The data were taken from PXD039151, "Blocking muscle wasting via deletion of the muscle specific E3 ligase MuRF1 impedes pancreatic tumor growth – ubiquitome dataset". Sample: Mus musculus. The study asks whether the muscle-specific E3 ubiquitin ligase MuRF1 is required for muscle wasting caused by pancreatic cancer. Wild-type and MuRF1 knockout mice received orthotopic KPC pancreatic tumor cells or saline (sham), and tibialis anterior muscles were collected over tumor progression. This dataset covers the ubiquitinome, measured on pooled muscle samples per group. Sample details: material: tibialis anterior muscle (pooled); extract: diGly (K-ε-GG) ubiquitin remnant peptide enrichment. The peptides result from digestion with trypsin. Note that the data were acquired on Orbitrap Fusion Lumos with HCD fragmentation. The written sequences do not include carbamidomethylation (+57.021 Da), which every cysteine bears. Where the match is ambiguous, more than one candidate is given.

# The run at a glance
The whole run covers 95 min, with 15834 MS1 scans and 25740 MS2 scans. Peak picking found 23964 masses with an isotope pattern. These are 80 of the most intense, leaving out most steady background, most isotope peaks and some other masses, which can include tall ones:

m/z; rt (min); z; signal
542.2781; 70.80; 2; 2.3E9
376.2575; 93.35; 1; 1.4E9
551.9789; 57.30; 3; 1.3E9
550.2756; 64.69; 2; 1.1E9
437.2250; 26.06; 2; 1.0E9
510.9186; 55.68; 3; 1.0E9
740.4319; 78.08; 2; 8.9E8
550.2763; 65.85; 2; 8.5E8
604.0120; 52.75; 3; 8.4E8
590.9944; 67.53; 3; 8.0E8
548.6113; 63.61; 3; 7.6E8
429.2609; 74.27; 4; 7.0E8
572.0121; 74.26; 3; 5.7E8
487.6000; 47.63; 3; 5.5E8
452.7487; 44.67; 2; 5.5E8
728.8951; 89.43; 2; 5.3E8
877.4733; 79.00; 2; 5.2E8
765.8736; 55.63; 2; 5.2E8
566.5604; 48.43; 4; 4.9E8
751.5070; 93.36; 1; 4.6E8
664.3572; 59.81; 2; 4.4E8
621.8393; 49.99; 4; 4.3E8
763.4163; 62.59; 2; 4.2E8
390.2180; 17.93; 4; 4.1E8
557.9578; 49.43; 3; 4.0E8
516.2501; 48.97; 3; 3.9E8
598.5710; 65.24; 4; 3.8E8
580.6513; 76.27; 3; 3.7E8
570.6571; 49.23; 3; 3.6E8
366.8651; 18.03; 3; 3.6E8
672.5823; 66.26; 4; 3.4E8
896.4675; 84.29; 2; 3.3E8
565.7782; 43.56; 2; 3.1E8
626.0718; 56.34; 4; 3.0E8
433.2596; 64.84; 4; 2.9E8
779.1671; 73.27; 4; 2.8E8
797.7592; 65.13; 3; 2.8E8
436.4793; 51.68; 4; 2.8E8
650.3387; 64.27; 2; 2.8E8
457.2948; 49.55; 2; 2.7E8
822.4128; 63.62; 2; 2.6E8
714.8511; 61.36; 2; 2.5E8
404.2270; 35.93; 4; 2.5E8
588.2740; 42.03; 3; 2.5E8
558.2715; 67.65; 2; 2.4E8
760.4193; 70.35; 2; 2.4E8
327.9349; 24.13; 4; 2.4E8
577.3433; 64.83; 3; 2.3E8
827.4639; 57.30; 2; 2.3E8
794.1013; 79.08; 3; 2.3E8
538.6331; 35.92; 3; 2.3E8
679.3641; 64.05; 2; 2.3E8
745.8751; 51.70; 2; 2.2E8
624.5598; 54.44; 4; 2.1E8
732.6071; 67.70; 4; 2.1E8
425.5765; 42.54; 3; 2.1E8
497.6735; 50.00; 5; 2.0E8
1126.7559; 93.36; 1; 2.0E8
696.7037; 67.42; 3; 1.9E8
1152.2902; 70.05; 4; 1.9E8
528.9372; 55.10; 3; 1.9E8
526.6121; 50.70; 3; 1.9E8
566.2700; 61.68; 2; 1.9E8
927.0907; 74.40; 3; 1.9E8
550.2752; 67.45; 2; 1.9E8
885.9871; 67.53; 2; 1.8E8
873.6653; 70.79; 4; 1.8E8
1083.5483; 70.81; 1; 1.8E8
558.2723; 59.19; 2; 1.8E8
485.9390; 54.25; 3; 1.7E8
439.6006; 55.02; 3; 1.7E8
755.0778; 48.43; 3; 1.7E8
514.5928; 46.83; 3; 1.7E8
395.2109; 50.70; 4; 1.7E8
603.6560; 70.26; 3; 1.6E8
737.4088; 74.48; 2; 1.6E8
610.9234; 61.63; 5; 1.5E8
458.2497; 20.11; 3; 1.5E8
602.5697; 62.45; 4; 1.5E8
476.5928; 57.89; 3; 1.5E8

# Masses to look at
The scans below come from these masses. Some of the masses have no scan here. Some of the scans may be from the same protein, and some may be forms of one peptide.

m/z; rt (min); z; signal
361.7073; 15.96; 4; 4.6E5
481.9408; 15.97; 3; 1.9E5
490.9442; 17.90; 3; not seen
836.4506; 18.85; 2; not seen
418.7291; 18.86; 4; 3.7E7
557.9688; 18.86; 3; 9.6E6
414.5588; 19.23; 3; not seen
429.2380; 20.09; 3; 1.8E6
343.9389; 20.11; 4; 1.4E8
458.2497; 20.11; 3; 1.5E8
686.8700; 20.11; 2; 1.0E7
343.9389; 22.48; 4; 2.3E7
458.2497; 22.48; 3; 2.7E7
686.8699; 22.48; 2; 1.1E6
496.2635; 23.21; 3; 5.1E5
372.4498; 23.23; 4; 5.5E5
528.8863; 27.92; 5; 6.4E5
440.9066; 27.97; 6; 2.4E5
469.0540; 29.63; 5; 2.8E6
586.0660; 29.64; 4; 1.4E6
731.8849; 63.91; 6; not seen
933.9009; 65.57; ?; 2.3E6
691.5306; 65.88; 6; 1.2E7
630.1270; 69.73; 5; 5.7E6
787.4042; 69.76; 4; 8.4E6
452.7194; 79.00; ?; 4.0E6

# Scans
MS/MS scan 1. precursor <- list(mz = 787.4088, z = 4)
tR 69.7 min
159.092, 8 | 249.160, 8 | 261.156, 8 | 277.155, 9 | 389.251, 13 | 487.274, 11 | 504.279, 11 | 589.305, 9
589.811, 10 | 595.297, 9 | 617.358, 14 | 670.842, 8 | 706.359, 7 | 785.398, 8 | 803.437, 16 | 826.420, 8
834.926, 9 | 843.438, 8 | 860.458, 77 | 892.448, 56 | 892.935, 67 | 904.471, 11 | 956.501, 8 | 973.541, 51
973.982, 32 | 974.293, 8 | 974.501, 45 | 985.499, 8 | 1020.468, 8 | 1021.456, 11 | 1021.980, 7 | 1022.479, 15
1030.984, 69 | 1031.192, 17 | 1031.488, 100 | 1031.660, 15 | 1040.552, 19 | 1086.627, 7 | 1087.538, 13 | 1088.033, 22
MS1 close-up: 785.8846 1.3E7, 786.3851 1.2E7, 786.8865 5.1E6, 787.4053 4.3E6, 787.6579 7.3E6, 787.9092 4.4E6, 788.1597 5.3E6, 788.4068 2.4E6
Peptide candidates:
#1 GKAEAHFSLVHYAGTVDYNIIGWLDKNK [99%]
Fragment annotation:
159.092, 8 "immonium W" | 249.160, 8 "unassigned" | 261.156, 8 "y2" | 277.155, 9 "unassigned" | 389.251, 13 "y3" | 487.274, 11 "y8^2" | 504.279, 11 "y4" | 589.305, 9 "b11^2"
589.811, 10 "b11^2 iso1" | 595.297, 9 "b17^3" | 617.358, 14 "y5" | 670.842, 8 "b12^2" | 706.359, 7 "b13^2" | 785.398, 8 "b15^2" | 803.437, 16 "y6" | 826.420, 8 "b16-17^2"
834.926, 9 "b16^2" | 843.438, 8 "y7-17" | 860.458, 77 "y7" | 892.448, 56 "b17^2" | 892.935, 67 "unassigned" | 904.471, 11 "unassigned" | 956.501, 8 "unassigned" | 973.541, 51 "y8"
973.982, 32 "b18^2" | 974.293, 8 "unassigned" | 974.501, 45 "unassigned" | 985.499, 8 "y17^2" | 1020.468, 8 "unassigned" | 1021.456, 11 "unassigned" | 1021.980, 7 "b19-18^2" | 1022.479, 15 "b19-17^2"
1030.984, 69 "b19^2" | 1031.192, 17 "unassigned" | 1031.488, 100 "b19^2 iso1" | 1031.660, 15 "unassigned" | 1040.552, 19 "b10" | 1086.627, 7 "y9" | 1087.538, 13 "b20^2" | 1088.033, 22 "b20^2 iso1"

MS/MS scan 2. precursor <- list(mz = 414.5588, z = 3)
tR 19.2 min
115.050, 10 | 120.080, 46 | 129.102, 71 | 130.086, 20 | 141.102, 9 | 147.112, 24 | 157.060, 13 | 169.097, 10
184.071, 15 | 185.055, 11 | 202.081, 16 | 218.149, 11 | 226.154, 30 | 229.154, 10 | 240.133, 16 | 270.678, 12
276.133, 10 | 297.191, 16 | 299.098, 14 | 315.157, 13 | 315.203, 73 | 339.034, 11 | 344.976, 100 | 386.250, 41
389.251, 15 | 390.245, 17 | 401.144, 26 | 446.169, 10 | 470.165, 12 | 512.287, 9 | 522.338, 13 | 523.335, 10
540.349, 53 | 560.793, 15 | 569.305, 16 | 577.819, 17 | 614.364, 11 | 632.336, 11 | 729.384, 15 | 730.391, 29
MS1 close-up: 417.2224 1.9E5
Peptide candidates:
#1 SNN(-17.03)FQKPKPAK [45%]
#2 SNNFQ(-17.03)KPKPAK [25%]
#3 other [30%]
The doubt is over which residue is modified.
Fragment annotation for the first candidate:
115.050, 10 "unassigned" | 120.080, 46 "immonium F" | 129.102, 71 "y1-18" | 130.086, 20 "y1-17" | 141.102, 9 "int. PA-28" | 147.112, 24 "y1" | 157.060, 13 "unassigned" | 169.097, 10 "int. PA"
184.071, 15 "b2-18" | 185.055, 11 "b2-17" | 202.081, 16 "b2" | 218.149, 11 "y2" | 226.154, 30 "int. KP" | 229.154, 10 "unassigned" | 240.133, 16 "unassigned" | 270.678, 12 "y5^2"
276.133, 10 "int. FQ" | 297.191, 16 "y3-18" | 299.098, 14 "b3" | 315.157, 13 "unassigned" | 315.203, 73 "y3" | 339.034, 11 "unassigned" | 344.976, 100 "unassigned" | 386.250, 41 "unassigned"
389.251, 15 "unassigned" | 390.245, 17 "y7-17^2" | 401.144, 26 "unassigned" | 446.169, 10 "b4" | 470.165, 12 "unassigned" | 512.287, 9 "y9-17^2" | 522.338, 13 "unassigned" | 523.335, 10 "unassigned"
540.349, 53 "y5" | 560.793, 15 "unassigned" | 569.305, 16 "y10-17^2" | 577.819, 17 "y10^2" | 614.364, 11 "unassigned" | 632.336, 11 "unassigned" | 729.384, 15 "unassigned" | 730.391, 29 "unassigned"

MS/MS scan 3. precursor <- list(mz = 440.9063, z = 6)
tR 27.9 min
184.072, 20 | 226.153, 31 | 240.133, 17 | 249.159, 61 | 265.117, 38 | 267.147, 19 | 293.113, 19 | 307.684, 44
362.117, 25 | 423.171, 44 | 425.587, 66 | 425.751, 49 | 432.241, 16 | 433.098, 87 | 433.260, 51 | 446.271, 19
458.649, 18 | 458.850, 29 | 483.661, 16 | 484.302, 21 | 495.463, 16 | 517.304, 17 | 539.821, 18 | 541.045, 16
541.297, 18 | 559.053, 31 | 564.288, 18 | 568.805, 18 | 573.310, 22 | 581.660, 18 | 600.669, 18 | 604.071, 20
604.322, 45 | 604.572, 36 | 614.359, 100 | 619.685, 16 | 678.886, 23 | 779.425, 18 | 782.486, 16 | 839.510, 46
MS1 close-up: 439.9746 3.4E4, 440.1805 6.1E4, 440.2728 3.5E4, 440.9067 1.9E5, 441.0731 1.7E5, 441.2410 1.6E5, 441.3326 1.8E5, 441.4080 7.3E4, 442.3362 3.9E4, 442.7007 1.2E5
Peptide candidates:
#1 LYEQHLGK(+114.04)SNNFQKPKPAK(+114.04)GK [25%]
#2 LYEQHLGK(+114.04)SNNFQKPKPAKGK(+114.04) [10%]
#3 other [65%]
The doubt is over which residue is modified.
Fragment annotation for the first candidate:
184.072, 20 "unassigned" | 226.153, 31 "unassigned" | 240.133, 17 "unassigned" | 249.159, 61 "a2" | 265.117, 38 "unassigned" | 267.147, 19 "unassigned" | 293.113, 19 "unassigned" | 307.684, 44 "y5^2"
362.117, 25 "unassigned" | 423.171, 44 "unassigned" | 425.587, 66 "unassigned" | 425.751, 49 "unassigned" | 432.241, 16 "unassigned" | 433.098, 87 "unassigned" | 433.260, 51 "unassigned" | 446.271, 19 "y3"
458.649, 18 "unassigned" | 458.850, 29 "unassigned" | 483.661, 16 "unassigned" | 484.302, 21 "y8^2" | 495.463, 16 "unassigned" | 517.304, 17 "y4" | 539.821, 18 "y9-17^2" | 541.045, 16 "unassigned"
541.297, 18 "unassigned" | 559.053, 31 "unassigned" | 564.288, 18 "unassigned" | 568.805, 18 "unassigned" | 573.310, 22 "unassigned" | 581.660, 18 "unassigned" | 600.669, 18 "y14^3" | 604.071, 20 "unassigned"
604.322, 45 "unassigned" | 604.572, 36 "unassigned" | 614.359, 100 "y5" | 619.685, 16 "y15^3" | 678.886, 23 "y11^2" | 779.425, 18 "y13^2" | 782.486, 16 "unassigned" | 839.510, 46 "y7"

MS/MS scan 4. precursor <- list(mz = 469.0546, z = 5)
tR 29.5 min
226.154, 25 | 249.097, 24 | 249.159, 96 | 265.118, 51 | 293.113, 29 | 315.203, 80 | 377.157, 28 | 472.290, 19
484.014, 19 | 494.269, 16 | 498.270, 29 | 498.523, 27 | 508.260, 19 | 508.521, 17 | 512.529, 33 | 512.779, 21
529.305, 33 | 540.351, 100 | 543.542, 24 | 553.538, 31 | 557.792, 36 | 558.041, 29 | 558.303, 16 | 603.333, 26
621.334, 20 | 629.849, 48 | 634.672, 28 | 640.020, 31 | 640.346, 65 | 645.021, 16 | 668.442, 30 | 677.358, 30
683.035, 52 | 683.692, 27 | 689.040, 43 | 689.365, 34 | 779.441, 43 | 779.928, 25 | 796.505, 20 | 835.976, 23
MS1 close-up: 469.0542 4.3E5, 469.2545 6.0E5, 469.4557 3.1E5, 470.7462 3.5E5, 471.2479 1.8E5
Peptide candidates:
#1 LYEQHLGK(+114.04)SNNFQKPKPAK [99%]
Fragment annotation:
226.154, 25 "int. KP" | 249.097, 24 "unassigned" | 249.159, 96 "a2" | 265.118, 51 "int. YE-28" | 293.113, 29 "int. YE" | 315.203, 80 "y3" | 377.157, 28 "unassigned" | 472.290, 19 "y8^2"
484.014, 19 "unassigned" | 494.269, 16 "unassigned" | 498.270, 29 "unassigned" | 498.523, 27 "unassigned" | 508.260, 19 "unassigned" | 508.521, 17 "unassigned" | 512.529, 33 "unassigned" | 512.779, 21 "unassigned"
529.305, 33 "y9^2" | 540.351, 100 "y5" | 543.542, 24 "unassigned" | 553.538, 31 "unassigned" | 557.792, 36 "unassigned" | 558.041, 29 "unassigned" | 558.303, 16 "unassigned" | 603.333, 26 "y15^3"
621.334, 20 "y11-17^2" | 629.849, 48 "y11^2" | 634.672, 28 "unassigned" | 640.020, 31 "unassigned" | 640.346, 65 "unassigned" | 645.021, 16 "unassigned" | 668.442, 30 "y6" | 677.358, 30 "unassigned"
683.035, 52 "unassigned" | 683.692, 27 "unassigned" | 689.040, 43 "y17^3" | 689.365, 34 "unassigned" | 779.441, 43 "y13^2" | 779.928, 25 "unassigned" | 796.505, 20 "y7" | 835.976, 23 "y14^2"

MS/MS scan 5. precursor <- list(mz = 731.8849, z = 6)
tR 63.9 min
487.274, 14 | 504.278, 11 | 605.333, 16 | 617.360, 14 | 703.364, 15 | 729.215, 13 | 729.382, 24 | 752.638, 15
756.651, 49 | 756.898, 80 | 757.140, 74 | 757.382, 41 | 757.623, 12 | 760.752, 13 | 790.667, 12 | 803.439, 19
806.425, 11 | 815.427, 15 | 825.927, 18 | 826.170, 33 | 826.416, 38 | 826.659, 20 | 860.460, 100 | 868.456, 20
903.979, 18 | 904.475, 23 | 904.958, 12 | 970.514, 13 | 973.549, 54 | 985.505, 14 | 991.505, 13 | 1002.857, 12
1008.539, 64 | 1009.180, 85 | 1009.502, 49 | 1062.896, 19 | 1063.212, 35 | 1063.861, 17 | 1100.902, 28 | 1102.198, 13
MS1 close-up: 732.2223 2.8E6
Compared with scan 1, the neutral mass is about 1239.66 Da heavier. The peaks in common include scan 1's y4, y5, y6, y7, y8, y8^2 and y17^2. Moved by the same mass, divided by the ion's charge: that scan's b17^3 to 1008.54 (b28^3 here).
Peptide candidates:
#1 SNNFQKPKPAKGKAEAHFSLVHYAGTVDYNIIGWLDKNK [90%]
Fragment annotation:
487.274, 14 "y8^2" | 504.278, 11 "y4" | 605.333, 16 "unassigned" | 617.360, 14 "y5" | 703.364, 15 "unassigned" | 729.215, 13 "unassigned" | 729.382, 24 "unassigned" | 752.638, 15 "unassigned"
756.651, 49 "unassigned" | 756.898, 80 "unassigned" | 757.140, 74 "unassigned" | 757.382, 41 "unassigned" | 757.623, 12 "unassigned" | 760.752, 13 "b21^3" | 790.667, 12 "unassigned" | 803.439, 19 "y6"
806.425, 11 "b22^3" | 815.427, 15 "unassigned" | 825.927, 18 "unassigned" | 826.170, 33 "unassigned" | 826.416, 38 "unassigned" | 826.659, 20 "unassigned" | 860.460, 100 "y7" | 868.456, 20 "y15^2"
903.979, 18 "y16^2" | 904.475, 23 "y16^2 iso1" | 904.958, 12 "unassigned" | 970.514, 13 "unassigned" | 973.549, 54 "y8" | 985.505, 14 "y17^2" | 991.505, 13 "unassigned" | 1002.857, 12 "unassigned"
1008.539, 64 "b28^3" | 1009.180, 85 "unassigned" | 1009.502, 49 "unassigned" | 1062.896, 19 "b29^3" | 1063.212, 35 "unassigned" | 1063.861, 17 "unassigned" | 1100.902, 28 "b30^3" | 1102.198, 13 "unassigned"

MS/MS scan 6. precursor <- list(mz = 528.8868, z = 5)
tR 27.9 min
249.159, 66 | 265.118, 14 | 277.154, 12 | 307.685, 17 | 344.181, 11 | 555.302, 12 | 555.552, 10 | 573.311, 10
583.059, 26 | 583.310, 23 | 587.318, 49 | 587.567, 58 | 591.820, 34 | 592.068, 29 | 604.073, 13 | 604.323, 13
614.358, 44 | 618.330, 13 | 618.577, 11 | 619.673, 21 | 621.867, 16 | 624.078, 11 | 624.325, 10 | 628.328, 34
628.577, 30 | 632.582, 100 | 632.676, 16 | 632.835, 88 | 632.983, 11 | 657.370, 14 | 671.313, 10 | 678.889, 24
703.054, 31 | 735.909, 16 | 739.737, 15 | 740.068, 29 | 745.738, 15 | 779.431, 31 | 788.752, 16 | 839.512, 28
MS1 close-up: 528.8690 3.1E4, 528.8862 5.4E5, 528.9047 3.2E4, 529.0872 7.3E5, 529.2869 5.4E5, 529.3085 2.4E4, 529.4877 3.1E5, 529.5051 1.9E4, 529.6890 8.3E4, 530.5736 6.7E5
Against scan 4, the neutral mass is about 299.16 Da heavier. Moved by the same mass, divided by the ion's charge: scan 4's y3 to 614.36 (y5 here), y5 to 839.51 (y7 here), y8^2 to 621.87 (y10^2 here), y9^2 to 678.89 (y11^2 here), y11^2 to 779.43 (y13^2 here).
Peptide candidates:
#1 LYEQHLGK(+114.04)SNNFQKPKPAK(+114.04)GK [65%]
#2 LYEQHLGK(+114.04)SNNFQKPKPAKGK(+114.04) [20%]
#3 other [15%]
The doubt is over which residue is modified.
Fragment annotation for the first candidate:
249.159, 66 "a2" | 265.118, 14 "unassigned" | 277.154, 12 "b2" | 307.685, 17 "y5^2" | 344.181, 11 "unassigned" | 555.302, 12 "unassigned" | 555.552, 10 "unassigned" | 573.311, 10 "unassigned"
583.059, 26 "unassigned" | 583.310, 23 "unassigned" | 587.318, 49 "unassigned" | 587.567, 58 "unassigned" | 591.820, 34 "unassigned" | 592.068, 29 "unassigned" | 604.073, 13 "unassigned" | 604.323, 13 "unassigned"
614.358, 44 "y5" | 618.330, 13 "unassigned" | 618.577, 11 "unassigned" | 619.673, 21 "y15^3" | 621.867, 16 "y10^2" | 624.078, 11 "unassigned" | 624.325, 10 "unassigned" | 628.328, 34 "unassigned"
628.577, 30 "unassigned" | 632.582, 100 "unassigned" | 632.676, 16 "unassigned" | 632.835, 88 "unassigned" | 632.983, 11 "unassigned" | 657.370, 14 "y16^3" | 671.313, 10 "b5" | 678.889, 24 "y11^2"
703.054, 31 "y17^3" | 735.909, 16 "y12^2" | 739.737, 15 "unassigned" | 740.068, 29 "unassigned" | 745.738, 15 "y18^3" | 779.431, 31 "y13^2" | 788.752, 16 "y19^3" | 839.512, 28 "y7"

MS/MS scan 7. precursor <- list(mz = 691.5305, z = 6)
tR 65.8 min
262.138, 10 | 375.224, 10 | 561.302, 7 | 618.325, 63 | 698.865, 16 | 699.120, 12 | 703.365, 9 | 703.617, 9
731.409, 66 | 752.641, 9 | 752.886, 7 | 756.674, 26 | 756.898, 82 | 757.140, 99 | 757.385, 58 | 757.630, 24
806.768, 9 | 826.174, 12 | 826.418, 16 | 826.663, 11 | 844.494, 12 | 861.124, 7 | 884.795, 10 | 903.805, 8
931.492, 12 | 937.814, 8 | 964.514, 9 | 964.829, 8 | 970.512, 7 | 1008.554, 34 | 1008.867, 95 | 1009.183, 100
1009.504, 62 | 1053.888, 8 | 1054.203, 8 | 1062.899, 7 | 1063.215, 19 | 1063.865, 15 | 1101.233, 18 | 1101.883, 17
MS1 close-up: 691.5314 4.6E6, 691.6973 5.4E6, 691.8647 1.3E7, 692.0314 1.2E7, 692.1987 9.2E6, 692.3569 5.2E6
Compared with scan 5, this peptide measures about 242.13 Da lighter. Moved by the same mass: that scan's y5 to 375.22 (y3 here), y6 to 561.30 (y4 here), y7 to 618.33 (y5 here), y8 to 731.41 (y6 here).
Peptide candidates:
#1 SNNFQKPKPAKGKAEAHFSLVHYAGTVDYNIIGWLDK [60%]
#2 other [40%]
Fragment annotation:
262.138, 10 "y2" | 375.224, 10 "y3" | 561.302, 7 "y4" | 618.325, 63 "y5" | 698.865, 16 "unassigned" | 699.120, 12 "unassigned" | 703.365, 9 "unassigned" | 703.617, 9 "unassigned"
731.409, 66 "y6" | 752.641, 9 "unassigned" | 752.886, 7 "unassigned" | 756.674, 26 "unassigned" | 756.898, 82 "unassigned" | 757.140, 99 "unassigned" | 757.385, 58 "unassigned" | 757.630, 24 "unassigned"
806.768, 9 "unassigned" | 826.174, 12 "unassigned" | 826.418, 16 "unassigned" | 826.663, 11 "unassigned" | 844.494, 12 "y7" | 861.124, 7 "unassigned" | 884.795, 10 "unassigned" | 903.805, 8 "unassigned"
931.492, 12 "unassigned" | 937.814, 8 "unassigned" | 964.514, 9 "unassigned" | 964.829, 8 "unassigned" | 970.512, 7 "unassigned" | 1008.554, 34 "unassigned" | 1008.867, 95 "unassigned" | 1009.183, 100 "unassigned"
1009.504, 62 "unassigned" | 1053.888, 8 "unassigned" | 1054.203, 8 "unassigned" | 1062.899, 7 "unassigned" | 1063.215, 19 "unassigned" | 1063.865, 15 "unassigned" | 1101.233, 18 "unassigned" | 1101.883, 17 "unassigned"

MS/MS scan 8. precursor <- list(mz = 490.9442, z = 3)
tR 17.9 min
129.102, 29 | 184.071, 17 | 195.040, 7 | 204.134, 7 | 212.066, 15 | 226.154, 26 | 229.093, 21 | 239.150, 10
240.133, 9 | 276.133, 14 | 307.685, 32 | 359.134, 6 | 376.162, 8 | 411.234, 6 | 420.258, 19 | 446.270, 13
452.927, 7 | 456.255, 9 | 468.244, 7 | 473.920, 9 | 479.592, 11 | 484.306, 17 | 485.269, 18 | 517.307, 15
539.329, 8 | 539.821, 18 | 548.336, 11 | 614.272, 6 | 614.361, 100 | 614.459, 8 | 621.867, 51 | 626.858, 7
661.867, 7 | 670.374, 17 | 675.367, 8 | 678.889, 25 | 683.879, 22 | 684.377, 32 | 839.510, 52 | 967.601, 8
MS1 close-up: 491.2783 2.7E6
Peptide candidates:
#1 NNFQKPKPAK(+114.04)GK [95%]
Fragment annotation:
129.102, 29 "y1-18" | 184.071, 17 "unassigned" | 195.040, 7 "unassigned" | 204.134, 7 "y2" | 212.066, 15 "b2-17" | 226.154, 26 "int. KP" | 229.093, 21 "b2" | 239.150, 10 "unassigned"
240.133, 9 "unassigned" | 276.133, 14 "int. FQ" | 307.685, 32 "y5^2" | 359.134, 6 "b3-17" | 376.162, 8 "b3" | 411.234, 6 "int. PAK(+114.04)" | 420.258, 19 "y7^2" | 446.270, 13 "y3"
452.927, 7 "y11^3" | 456.255, 9 "unassigned" | 468.244, 7 "unassigned" | 473.920, 9 "unassigned" | 479.592, 11 "unassigned" | 484.306, 17 "y8^2" | 485.269, 18 "precursor-17^3" | 517.307, 15 "y4"
539.329, 8 "int. KPAK(+114.04)" | 539.821, 18 "y9-17^2" | 548.336, 11 "y9^2" | 614.272, 6 "unassigned" | 614.361, 100 "y5" | 614.459, 8 "unassigned" | 621.867, 51 "y10^2" | 626.858, 7 "unassigned"
661.867, 7 "unassigned" | 670.374, 17 "y11-17^2" | 675.367, 8 "unassigned" | 678.889, 25 "y11^2" | 683.879, 22 "unassigned" | 684.377, 32 "unassigned" | 839.510, 52 "y7" | 967.601, 8 "y8"

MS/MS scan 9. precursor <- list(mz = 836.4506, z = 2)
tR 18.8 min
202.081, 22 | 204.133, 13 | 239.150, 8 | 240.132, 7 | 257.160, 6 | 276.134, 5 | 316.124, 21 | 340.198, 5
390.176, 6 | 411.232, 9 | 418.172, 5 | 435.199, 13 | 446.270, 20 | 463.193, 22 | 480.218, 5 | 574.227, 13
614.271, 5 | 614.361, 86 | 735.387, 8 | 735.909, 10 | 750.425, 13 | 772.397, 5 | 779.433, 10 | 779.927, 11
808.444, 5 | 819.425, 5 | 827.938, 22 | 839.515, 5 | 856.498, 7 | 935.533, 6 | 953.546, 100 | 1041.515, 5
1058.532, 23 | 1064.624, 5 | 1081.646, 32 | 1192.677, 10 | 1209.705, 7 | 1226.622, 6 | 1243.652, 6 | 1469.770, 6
Compared with scan 8, the neutral mass is about 201.08 Da heavier. Shared peaks include scan 8's y2, y3 and y5.
Peptide candidates:
#1 SNNFQKPK(+114.04)PAK(+114.04)GK [90%]
Fragment annotation:
202.081, 22 "b2" | 204.133, 13 "y2" | 239.150, 8 "unassigned" | 240.132, 7 "unassigned" | 257.160, 6 "int. QK" | 276.134, 5 "int. FQ" | 316.124, 21 "b3" | 340.198, 5 "int. PK(+114.04)"
390.176, 6 "int. NFQ" | 411.232, 9 "int. K(+114.04)PA" | 418.172, 5 "unassigned" | 435.199, 13 "a4" | 446.270, 20 "y3" | 463.193, 22 "b4" | 480.218, 5 "unassigned" | 574.227, 13 "b5-17"
614.271, 5 "unassigned" | 614.361, 86 "y5" | 735.387, 8 "unassigned" | 735.909, 10 "y11^2" | 750.425, 13 "int. PK(+114.04)PAK(+114.04)" | 772.397, 5 "unassigned" | 779.433, 10 "unassigned" | 779.927, 11 "unassigned"
808.444, 5 "unassigned" | 819.425, 5 "unassigned" | 827.938, 22 "precursor-17^2" | 839.515, 5 "unassigned" | 856.498, 7 "y6" | 935.533, 6 "unassigned" | 953.546, 100 "y7" | 1041.515, 5 "b8-17"
1058.532, 23 "b8" | 1064.624, 5 "y8-17" | 1081.646, 32 "y8" | 1192.677, 10 "y9-17" | 1209.705, 7 "y9" | 1226.622, 6 "b10" | 1243.652, 6 "unassigned" | 1469.770, 6 "unassigned"

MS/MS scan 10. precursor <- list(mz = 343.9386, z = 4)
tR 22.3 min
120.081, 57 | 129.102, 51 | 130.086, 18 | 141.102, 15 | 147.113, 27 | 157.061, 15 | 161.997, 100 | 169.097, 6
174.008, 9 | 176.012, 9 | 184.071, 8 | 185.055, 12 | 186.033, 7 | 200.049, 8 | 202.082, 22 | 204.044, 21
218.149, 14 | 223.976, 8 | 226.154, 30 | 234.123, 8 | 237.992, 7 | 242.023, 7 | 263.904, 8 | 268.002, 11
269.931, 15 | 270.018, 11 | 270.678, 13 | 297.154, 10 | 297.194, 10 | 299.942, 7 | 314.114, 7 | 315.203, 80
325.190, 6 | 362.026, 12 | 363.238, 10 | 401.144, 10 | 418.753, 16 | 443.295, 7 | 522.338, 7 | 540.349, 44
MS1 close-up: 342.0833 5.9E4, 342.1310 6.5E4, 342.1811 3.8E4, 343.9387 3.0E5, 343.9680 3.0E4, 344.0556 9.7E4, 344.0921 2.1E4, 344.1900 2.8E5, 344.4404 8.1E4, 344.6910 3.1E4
Against scan 9, this peptide measures about 299.16 Da lighter. The peaks in common include that scan's b2. Moved by the same mass: that scan's y3 to 147.11 (y1 here), y5 to 315.20 (y3 here).
Peptide candidates:
#1 SNNFQK(+114.04)PKPAK [99%]
Fragment annotation:
120.081, 57 "immonium F" | 129.102, 51 "y1-18" | 130.086, 18 "y1-17" | 141.102, 15 "int. PA-28" | 147.113, 27 "y1" | 157.061, 15 "unassigned" | 161.997, 100 "unassigned" | 169.097, 6 "int. PA"
174.008, 9 "unassigned" | 176.012, 9 "unassigned" | 184.071, 8 "b2-18" | 185.055, 12 "b2-17" | 186.033, 7 "unassigned" | 200.049, 8 "unassigned" | 202.082, 22 "b2" | 204.044, 21 "unassigned"
218.149, 14 "y2" | 223.976, 8 "unassigned" | 226.154, 30 "int. PK" | 234.123, 8 "unassigned" | 237.992, 7 "unassigned" | 242.023, 7 "unassigned" | 263.904, 8 "unassigned" | 268.002, 11 "unassigned"
269.931, 15 "unassigned" | 270.018, 11 "unassigned" | 270.678, 13 "y5^2" | 297.154, 10 "unassigned" | 297.194, 10 "y3-18" | 299.942, 7 "unassigned" | 314.114, 7 "unassigned" | 315.203, 80 "y3"
325.190, 6 "unassigned" | 362.026, 12 "unassigned" | 363.238, 10 "unassigned" | 401.144, 10 "unassigned" | 418.753, 16 "unassigned" | 443.295, 7 "y4" | 522.338, 7 "unassigned" | 540.349, 44 "y5"

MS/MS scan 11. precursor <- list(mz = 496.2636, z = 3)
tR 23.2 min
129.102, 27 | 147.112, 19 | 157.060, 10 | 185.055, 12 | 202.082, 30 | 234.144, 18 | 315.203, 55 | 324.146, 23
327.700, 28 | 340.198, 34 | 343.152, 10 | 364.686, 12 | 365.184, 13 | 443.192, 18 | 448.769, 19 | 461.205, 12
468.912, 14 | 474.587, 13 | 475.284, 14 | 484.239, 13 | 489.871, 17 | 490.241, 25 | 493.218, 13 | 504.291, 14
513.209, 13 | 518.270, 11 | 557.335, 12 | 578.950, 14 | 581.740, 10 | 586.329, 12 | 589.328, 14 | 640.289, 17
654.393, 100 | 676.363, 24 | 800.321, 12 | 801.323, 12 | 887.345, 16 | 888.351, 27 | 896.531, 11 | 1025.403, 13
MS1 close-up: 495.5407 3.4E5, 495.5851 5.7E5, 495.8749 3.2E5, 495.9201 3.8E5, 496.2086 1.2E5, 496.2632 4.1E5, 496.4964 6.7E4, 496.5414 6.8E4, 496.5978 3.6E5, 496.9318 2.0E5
Against scan 10, this peptide measures about 114.04 Da heavier. Recurring here: scan 10's b2, y1 and y3. Moved by the same mass, divided by the ion's charge: that scan's y4 to 557.34, y5 to 654.39, y5^2 to 327.70.
Peptide candidates:
#1 SNNFQK(+114.04)PK(+114.04)PAK [90%]
Fragment annotation:
129.102, 27 "y1-18" | 147.112, 19 "y1" | 157.060, 10 "unassigned" | 185.055, 12 "b2-17" | 202.082, 30 "b2" | 234.144, 18 "unassigned" | 315.203, 55 "y3" | 324.146, 23 "unassigned"
327.700, 28 "y5^2" | 340.198, 34 "int. K(+114.04)P" | 343.152, 10 "unassigned" | 364.686, 12 "unassigned" | 365.184, 13 "unassigned" | 443.192, 18 "unassigned" | 448.769, 19 "y6^2" | 461.205, 12 "unassigned"
468.912, 14 "unassigned" | 474.587, 13 "unassigned" | 475.284, 14 "unassigned" | 484.239, 13 "unassigned" | 489.871, 17 "unassigned" | 490.241, 25 "unassigned" | 493.218, 13 "unassigned" | 504.291, 14 "y7-17^2"
513.209, 13 "unassigned" | 518.270, 11 "int. FQK(+114.04)" | 557.335, 12 "y4" | 578.950, 14 "unassigned" | 581.740, 10 "unassigned" | 586.329, 12 "y8^2" | 589.328, 14 "unassigned" | 640.289, 17 "unassigned"
654.393, 100 "y5" | 676.363, 24 "unassigned" | 800.321, 12 "unassigned" | 801.323, 12 "unassigned" | 887.345, 16 "unassigned" | 888.351, 27 "unassigned" | 896.531, 11 "y6" | 1025.403, 13 "unassigned"

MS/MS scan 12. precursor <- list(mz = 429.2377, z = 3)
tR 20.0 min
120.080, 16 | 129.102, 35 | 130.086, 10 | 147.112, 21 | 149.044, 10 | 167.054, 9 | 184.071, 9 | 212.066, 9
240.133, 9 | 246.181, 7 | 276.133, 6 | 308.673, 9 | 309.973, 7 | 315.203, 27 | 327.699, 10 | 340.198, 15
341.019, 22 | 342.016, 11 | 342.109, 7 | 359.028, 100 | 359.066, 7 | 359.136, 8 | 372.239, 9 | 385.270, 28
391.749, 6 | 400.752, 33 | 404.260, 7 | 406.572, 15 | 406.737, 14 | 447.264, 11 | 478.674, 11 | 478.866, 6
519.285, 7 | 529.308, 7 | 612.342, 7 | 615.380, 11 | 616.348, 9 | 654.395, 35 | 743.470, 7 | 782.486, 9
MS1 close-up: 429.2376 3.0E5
Against scan 8, this peptide measures about 185.12 Da lighter. Moved by the same mass, divided by the ion's charge: that scan's y7 to 654.40 (y5 here), y7^2 to 327.70 (y5^2 here), y8 to 782.49 (y6 here), y8^2 to 391.75 (y6^2 here), y10^2 to 529.31 (y8^2 here).
Peptide candidates:
#1 NNFQKPK(+114.04)PAK [99%]
Fragment annotation:
120.080, 16 "immonium F" | 129.102, 35 "y1-18" | 130.086, 10 "y1-17" | 147.112, 21 "y1" | 149.044, 10 "unassigned" | 167.054, 9 "unassigned" | 184.071, 9 "unassigned" | 212.066, 9 "b2-17"
240.133, 9 "unassigned" | 246.181, 7 "unassigned" | 276.133, 6 "unassigned" | 308.673, 9 "unassigned" | 309.973, 7 "unassigned" | 315.203, 27 "y3" | 327.699, 10 "y5^2" | 340.198, 15 "unassigned"
341.019, 22 "unassigned" | 342.016, 11 "unassigned" | 342.109, 7 "unassigned" | 359.028, 100 "unassigned" | 359.066, 7 "unassigned" | 359.136, 8 "b3-17" | 372.239, 9 "unassigned" | 385.270, 28 "unassigned"
391.749, 6 "y6^2" | 400.752, 33 "unassigned" | 404.260, 7 "unassigned" | 406.572, 15 "unassigned" | 406.737, 14 "unassigned" | 447.264, 11 "y7-17^2" | 478.674, 11 "unassigned" | 478.866, 6 "unassigned"
519.285, 7 "unassigned" | 529.308, 7 "y8^2" | 612.342, 7 "unassigned" | 615.380, 11 "unassigned" | 616.348, 9 "unassigned" | 654.395, 35 "y5" | 743.470, 7 "unassigned" | 782.486, 9 "y6"

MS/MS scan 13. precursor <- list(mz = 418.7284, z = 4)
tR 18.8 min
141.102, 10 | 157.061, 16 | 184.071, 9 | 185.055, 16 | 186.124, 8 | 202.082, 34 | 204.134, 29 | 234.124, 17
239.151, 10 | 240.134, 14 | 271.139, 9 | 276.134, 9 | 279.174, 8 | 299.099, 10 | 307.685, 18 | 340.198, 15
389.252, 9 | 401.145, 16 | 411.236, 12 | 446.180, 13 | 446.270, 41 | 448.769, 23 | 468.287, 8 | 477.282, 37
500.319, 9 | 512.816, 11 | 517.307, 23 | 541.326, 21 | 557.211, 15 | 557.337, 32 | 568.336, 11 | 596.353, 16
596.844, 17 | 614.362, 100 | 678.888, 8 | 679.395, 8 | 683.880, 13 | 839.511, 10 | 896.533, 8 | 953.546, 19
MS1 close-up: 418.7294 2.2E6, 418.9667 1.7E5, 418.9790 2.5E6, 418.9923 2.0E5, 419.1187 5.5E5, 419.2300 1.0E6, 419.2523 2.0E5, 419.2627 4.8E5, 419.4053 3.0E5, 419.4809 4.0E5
Same neutral mass as scan 9, in a different charge state and at about the same time. Shared peaks include that scan's b2, y2, y3, y5 and y7.
Peptide candidates:
#1 SNNFQKPK(+114.04)PAK(+114.04)GK [85%]
#2 other [15%]
Fragment annotation:
141.102, 10 "unassigned" | 157.061, 16 "unassigned" | 184.071, 9 "b2-18" | 185.055, 16 "b2-17" | 186.124, 8 "y2-18" | 202.082, 34 "b2" | 204.134, 29 "y2" | 234.124, 17 "unassigned"
239.151, 10 "unassigned" | 240.134, 14 "unassigned" | 271.139, 9 "unassigned" | 276.134, 9 "int. FQ" | 279.174, 8 "unassigned" | 299.099, 10 "b3-17" | 307.685, 18 "y5^2" | 340.198, 15 "int. PK(+114.04)"
389.252, 9 "unassigned" | 401.145, 16 "unassigned" | 411.236, 12 "int. K(+114.04)PA" | 446.180, 13 "unassigned" | 446.270, 41 "y3" | 448.769, 23 "unassigned" | 468.287, 8 "unassigned" | 477.282, 37 "y7^2"
500.319, 9 "unassigned" | 512.816, 11 "unassigned" | 517.307, 23 "y4" | 541.326, 21 "y8^2" | 557.211, 15 "unassigned" | 557.337, 32 "unassigned" | 568.336, 11 "unassigned" | 596.353, 16 "int. QKPK(+114.04)"
596.844, 17 "y9-17^2" | 614.362, 100 "y5" | 678.888, 8 "y10^2" | 679.395, 8 "y10^2 iso1" | 683.880, 13 "unassigned" | 839.511, 10 "unassigned" | 896.533, 8 "unassigned" | 953.546, 19 "y7"

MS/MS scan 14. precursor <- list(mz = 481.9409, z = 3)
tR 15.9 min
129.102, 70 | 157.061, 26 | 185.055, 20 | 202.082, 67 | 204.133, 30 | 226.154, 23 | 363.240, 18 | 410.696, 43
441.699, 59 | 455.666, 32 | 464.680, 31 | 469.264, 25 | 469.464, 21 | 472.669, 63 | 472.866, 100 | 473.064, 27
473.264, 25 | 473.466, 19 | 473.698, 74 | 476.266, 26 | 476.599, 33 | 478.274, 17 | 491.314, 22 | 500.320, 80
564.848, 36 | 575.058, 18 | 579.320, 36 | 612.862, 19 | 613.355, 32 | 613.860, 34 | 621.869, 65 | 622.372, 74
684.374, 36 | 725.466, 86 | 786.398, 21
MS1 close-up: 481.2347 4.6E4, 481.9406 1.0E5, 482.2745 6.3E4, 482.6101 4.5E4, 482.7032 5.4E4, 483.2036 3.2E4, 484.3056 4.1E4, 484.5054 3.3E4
Compared with scan 13, the neutral mass is about 228.08 Da lighter. The peaks in common include scan 13's b2 and y2. Moved by the same mass, divided by the ion's charge: scan 13's y7 to 725.47, y7^2 to 363.24, y10^2 to 564.85.
Peptide candidates:
#1 SNNFQKPKPAKGK [99%]
Fragment annotation:
129.102, 70 "y1-18" | 157.061, 26 "unassigned" | 185.055, 20 "b2-17" | 202.082, 67 "b2" | 204.133, 30 "y2" | 226.154, 23 "unassigned" | 363.240, 18 "y7^2" | 410.696, 43 "unassigned"
441.699, 59 "unassigned" | 455.666, 32 "unassigned" | 464.680, 31 "unassigned" | 469.264, 25 "unassigned" | 469.464, 21 "unassigned" | 472.669, 63 "unassigned" | 472.866, 100 "unassigned" | 473.064, 27 "unassigned"
473.264, 25 "unassigned" | 473.466, 19 "unassigned" | 473.698, 74 "unassigned" | 476.266, 26 "precursor-17^3" | 476.599, 33 "precursor-17^3 iso1" | 478.274, 17 "unassigned" | 491.314, 22 "y9^2" | 500.320, 80 "y5"
564.848, 36 "y10^2" | 575.058, 18 "unassigned" | 579.320, 36 "unassigned" | 612.862, 19 "unassigned" | 613.355, 32 "y11-17^2" | 613.860, 34 "y11-17^2 iso1" | 621.869, 65 "y11^2" | 622.372, 74 "y11^2 iso1"
684.374, 36 "unassigned" | 725.466, 86 "y7" | 786.398, 21 "unassigned"

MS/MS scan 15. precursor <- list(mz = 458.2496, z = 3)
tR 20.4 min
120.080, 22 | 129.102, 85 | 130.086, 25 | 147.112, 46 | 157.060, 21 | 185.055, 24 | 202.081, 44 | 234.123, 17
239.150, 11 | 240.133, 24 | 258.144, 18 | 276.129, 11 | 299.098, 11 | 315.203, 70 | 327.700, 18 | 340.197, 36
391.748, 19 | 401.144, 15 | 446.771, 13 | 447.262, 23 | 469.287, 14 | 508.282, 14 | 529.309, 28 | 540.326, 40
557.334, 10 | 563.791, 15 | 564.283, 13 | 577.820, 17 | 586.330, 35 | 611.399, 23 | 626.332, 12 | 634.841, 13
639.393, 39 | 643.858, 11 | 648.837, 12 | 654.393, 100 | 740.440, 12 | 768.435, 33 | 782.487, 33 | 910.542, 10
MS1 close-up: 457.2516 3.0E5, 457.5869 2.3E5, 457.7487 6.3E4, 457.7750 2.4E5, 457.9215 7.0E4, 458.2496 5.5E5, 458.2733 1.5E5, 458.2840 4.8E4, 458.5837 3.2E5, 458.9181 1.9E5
The same neutral mass as scan 10, in a different charge state, but 2 min earlier. A modification may sit on another residue here, which would move the fragments between the two sites. Recurring here: that scan's b2, y1 and y3.
Peptide candidates:
#1 SNNFQKPK(+114.04)PAK [99%]
Fragment annotation:
120.080, 22 "immonium F" | 129.102, 85 "y1-18" | 130.086, 25 "y1-17" | 147.112, 46 "y1" | 157.060, 21 "unassigned" | 185.055, 24 "b2-17" | 202.081, 44 "b2" | 234.123, 17 "unassigned"
239.150, 11 "unassigned" | 240.133, 24 "unassigned" | 258.144, 18 "unassigned" | 276.129, 11 "unassigned" | 299.098, 11 "b3-17" | 315.203, 70 "y3" | 327.700, 18 "y5^2" | 340.197, 36 "int. PK(+114.04)"
391.748, 19 "y6^2" | 401.144, 15 "unassigned" | 446.771, 13 "unassigned" | 447.262, 23 "y7-17^2" | 469.287, 14 "unassigned" | 508.282, 14 "unassigned" | 529.309, 28 "y8^2" | 540.326, 40 "unassigned"
557.334, 10 "y4" | 563.791, 15 "unassigned" | 564.283, 13 "unassigned" | 577.820, 17 "y9-17^2" | 586.330, 35 "y9^2" | 611.399, 23 "unassigned" | 626.332, 12 "unassigned" | 634.841, 13 "y10-17^2"
639.393, 39 "unassigned" | 643.858, 11 "unassigned" | 648.837, 12 "unassigned" | 654.393, 100 "y5" | 740.440, 12 "unassigned" | 768.435, 33 "unassigned" | 782.487, 33 "y6" | 910.542, 10 "y7"

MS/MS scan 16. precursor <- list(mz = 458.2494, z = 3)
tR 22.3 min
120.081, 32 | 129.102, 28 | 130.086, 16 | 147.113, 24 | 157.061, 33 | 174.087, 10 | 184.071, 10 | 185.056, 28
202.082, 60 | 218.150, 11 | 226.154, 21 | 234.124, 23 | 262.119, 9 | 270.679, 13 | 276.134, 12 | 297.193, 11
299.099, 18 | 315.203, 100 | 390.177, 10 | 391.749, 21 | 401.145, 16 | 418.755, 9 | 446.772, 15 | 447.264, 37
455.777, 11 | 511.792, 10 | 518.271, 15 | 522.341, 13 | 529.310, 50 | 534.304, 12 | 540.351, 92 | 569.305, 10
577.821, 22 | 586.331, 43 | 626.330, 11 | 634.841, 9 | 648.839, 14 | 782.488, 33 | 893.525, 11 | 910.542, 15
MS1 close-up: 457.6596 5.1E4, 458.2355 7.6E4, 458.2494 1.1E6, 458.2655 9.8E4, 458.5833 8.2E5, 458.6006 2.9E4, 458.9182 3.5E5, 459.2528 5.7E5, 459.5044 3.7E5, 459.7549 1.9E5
The same precursor as scan 15, but 2 min later. A modification may sit on another residue here, which would move the fragments between the two sites. Recurring here: that scan's b2, y1, y3, y6, y6^2, y7, y8^2 and y9^2.
Peptide candidates:
#1 SNNFQK(+114.04)PKPAK [99%]
Fragment annotation:
120.081, 32 "immonium F" | 129.102, 28 "y1-18" | 130.086, 16 "y1-17" | 147.113, 24 "y1" | 157.061, 33 "unassigned" | 174.087, 10 "a2" | 184.071, 10 "b2-18" | 185.056, 28 "b2-17"
202.082, 60 "b2" | 218.150, 11 "y2" | 226.154, 21 "int. PK" | 234.124, 23 "int. NF-28" | 262.119, 9 "int. NF" | 270.679, 13 "y5^2" | 276.134, 12 "int. FQ" | 297.193, 11 "y3-18"
299.099, 18 "b3-17" | 315.203, 100 "y3" | 390.177, 10 "int. NFQ" | 391.749, 21 "y6^2" | 401.145, 16 "unassigned" | 418.755, 9 "unassigned" | 446.772, 15 "unassigned" | 447.264, 37 "y7-17^2"
455.777, 11 "y7^2" | 511.792, 10 "unassigned" | 518.271, 15 "int. FQK(+114.04)" | 522.341, 13 "unassigned" | 529.310, 50 "y8^2" | 534.304, 12 "unassigned" | 540.351, 92 "y5" | 569.305, 10 "unassigned"
577.821, 22 "y9-17^2" | 586.331, 43 "y9^2" | 626.330, 11 "unassigned" | 634.841, 9 "y10-17^2" | 648.839, 14 "unassigned" | 782.488, 33 "y6" | 893.525, 11 "y7-17" | 910.542, 15 "y7"

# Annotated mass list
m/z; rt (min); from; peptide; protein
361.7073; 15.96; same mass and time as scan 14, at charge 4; SNNFQKPKPAKGK; Myh4 (or a close relative)
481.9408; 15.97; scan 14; SNNFQKPKPAKGK; Myh4 (or a close relative)
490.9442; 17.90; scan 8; NNFQKPKPAK(+114.04)GK; Myh4 (or a close relative)
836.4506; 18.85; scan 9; SNNFQKPK(+114.04)PAK(+114.04)GK; Myh4 (or a close relative)
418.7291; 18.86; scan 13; SNNFQKPK(+114.04)PAK(+114.04)GK; Myh4 (or a close relative)
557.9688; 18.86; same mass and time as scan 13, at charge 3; SNNFQKPK(+114.04)PAK(+114.04)GK; Myh4 (or a close relative)
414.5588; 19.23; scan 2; SNN(-17.03)FQKPKPAK (only a guess); Myh4 (or a close relative), if the peptide is right
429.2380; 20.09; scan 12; NNFQKPK(+114.04)PAK; Myh4 (or a close relative)
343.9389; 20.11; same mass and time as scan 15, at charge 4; SNNFQKPK(+114.04)PAK; Myh4 (or a close relative)
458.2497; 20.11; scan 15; SNNFQKPK(+114.04)PAK; Myh4 (or a close relative)
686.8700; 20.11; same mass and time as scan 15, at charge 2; SNNFQKPK(+114.04)PAK; Myh4 (or a close relative)
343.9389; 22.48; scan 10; SNNFQK(+114.04)PKPAK; Myh4 (or a close relative)
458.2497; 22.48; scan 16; SNNFQK(+114.04)PKPAK; Myh4 (or a close relative)
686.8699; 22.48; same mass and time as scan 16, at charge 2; SNNFQK(+114.04)PKPAK; Myh4 (or a close relative)
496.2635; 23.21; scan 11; SNNFQK(+114.04)PK(+114.04)PAK; Myh4 (or a close relative)
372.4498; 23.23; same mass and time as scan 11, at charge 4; SNNFQK(+114.04)PK(+114.04)PAK; Myh4 (or a close relative)
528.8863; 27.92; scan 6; LYEQHLGK(+114.04)SNNFQKPKPAK(+114.04)GK (site uncertain); Myh4 (or a close relative)
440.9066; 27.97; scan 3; LYEQHLGK(+114.04)SNNFQKPKPAK(+114.04)GK (only a guess); Myh4 (or a close relative), if the peptide is right
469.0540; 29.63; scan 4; LYEQHLGK(+114.04)SNNFQKPKPAK; Myh4 (or a close relative)
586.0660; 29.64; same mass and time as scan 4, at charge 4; LYEQHLGK(+114.04)SNNFQKPKPAK; Myh4 (or a close relative)
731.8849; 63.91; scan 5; SNNFQKPKPAKGKAEAHFSLVHYAGTVDYNIIGWLDKNK; Myh4
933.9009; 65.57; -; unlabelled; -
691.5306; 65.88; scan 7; SNNFQKPKPAKGKAEAHFSLVHYAGTVDYNIIGWLDK (uncertain); Myh4, if the peptide is right
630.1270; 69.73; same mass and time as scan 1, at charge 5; GKAEAHFSLVHYAGTVDYNIIGWLDKNK; Myh4
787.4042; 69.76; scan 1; GKAEAHFSLVHYAGTVDYNIIGWLDKNK; Myh4
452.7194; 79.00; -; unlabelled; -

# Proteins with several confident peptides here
- Scans 1, 4, 5, 6, 8, 9, 10, 11, 12, 13, 14, 15 and 16: 8 peptides of Myosin-4 (Myh4, Q5SX39). These scans cover residues 555-601 of its 1939 residues. 6 of the peptides could also come from a close relative. Scans 2, 3 and 7 may belong here too.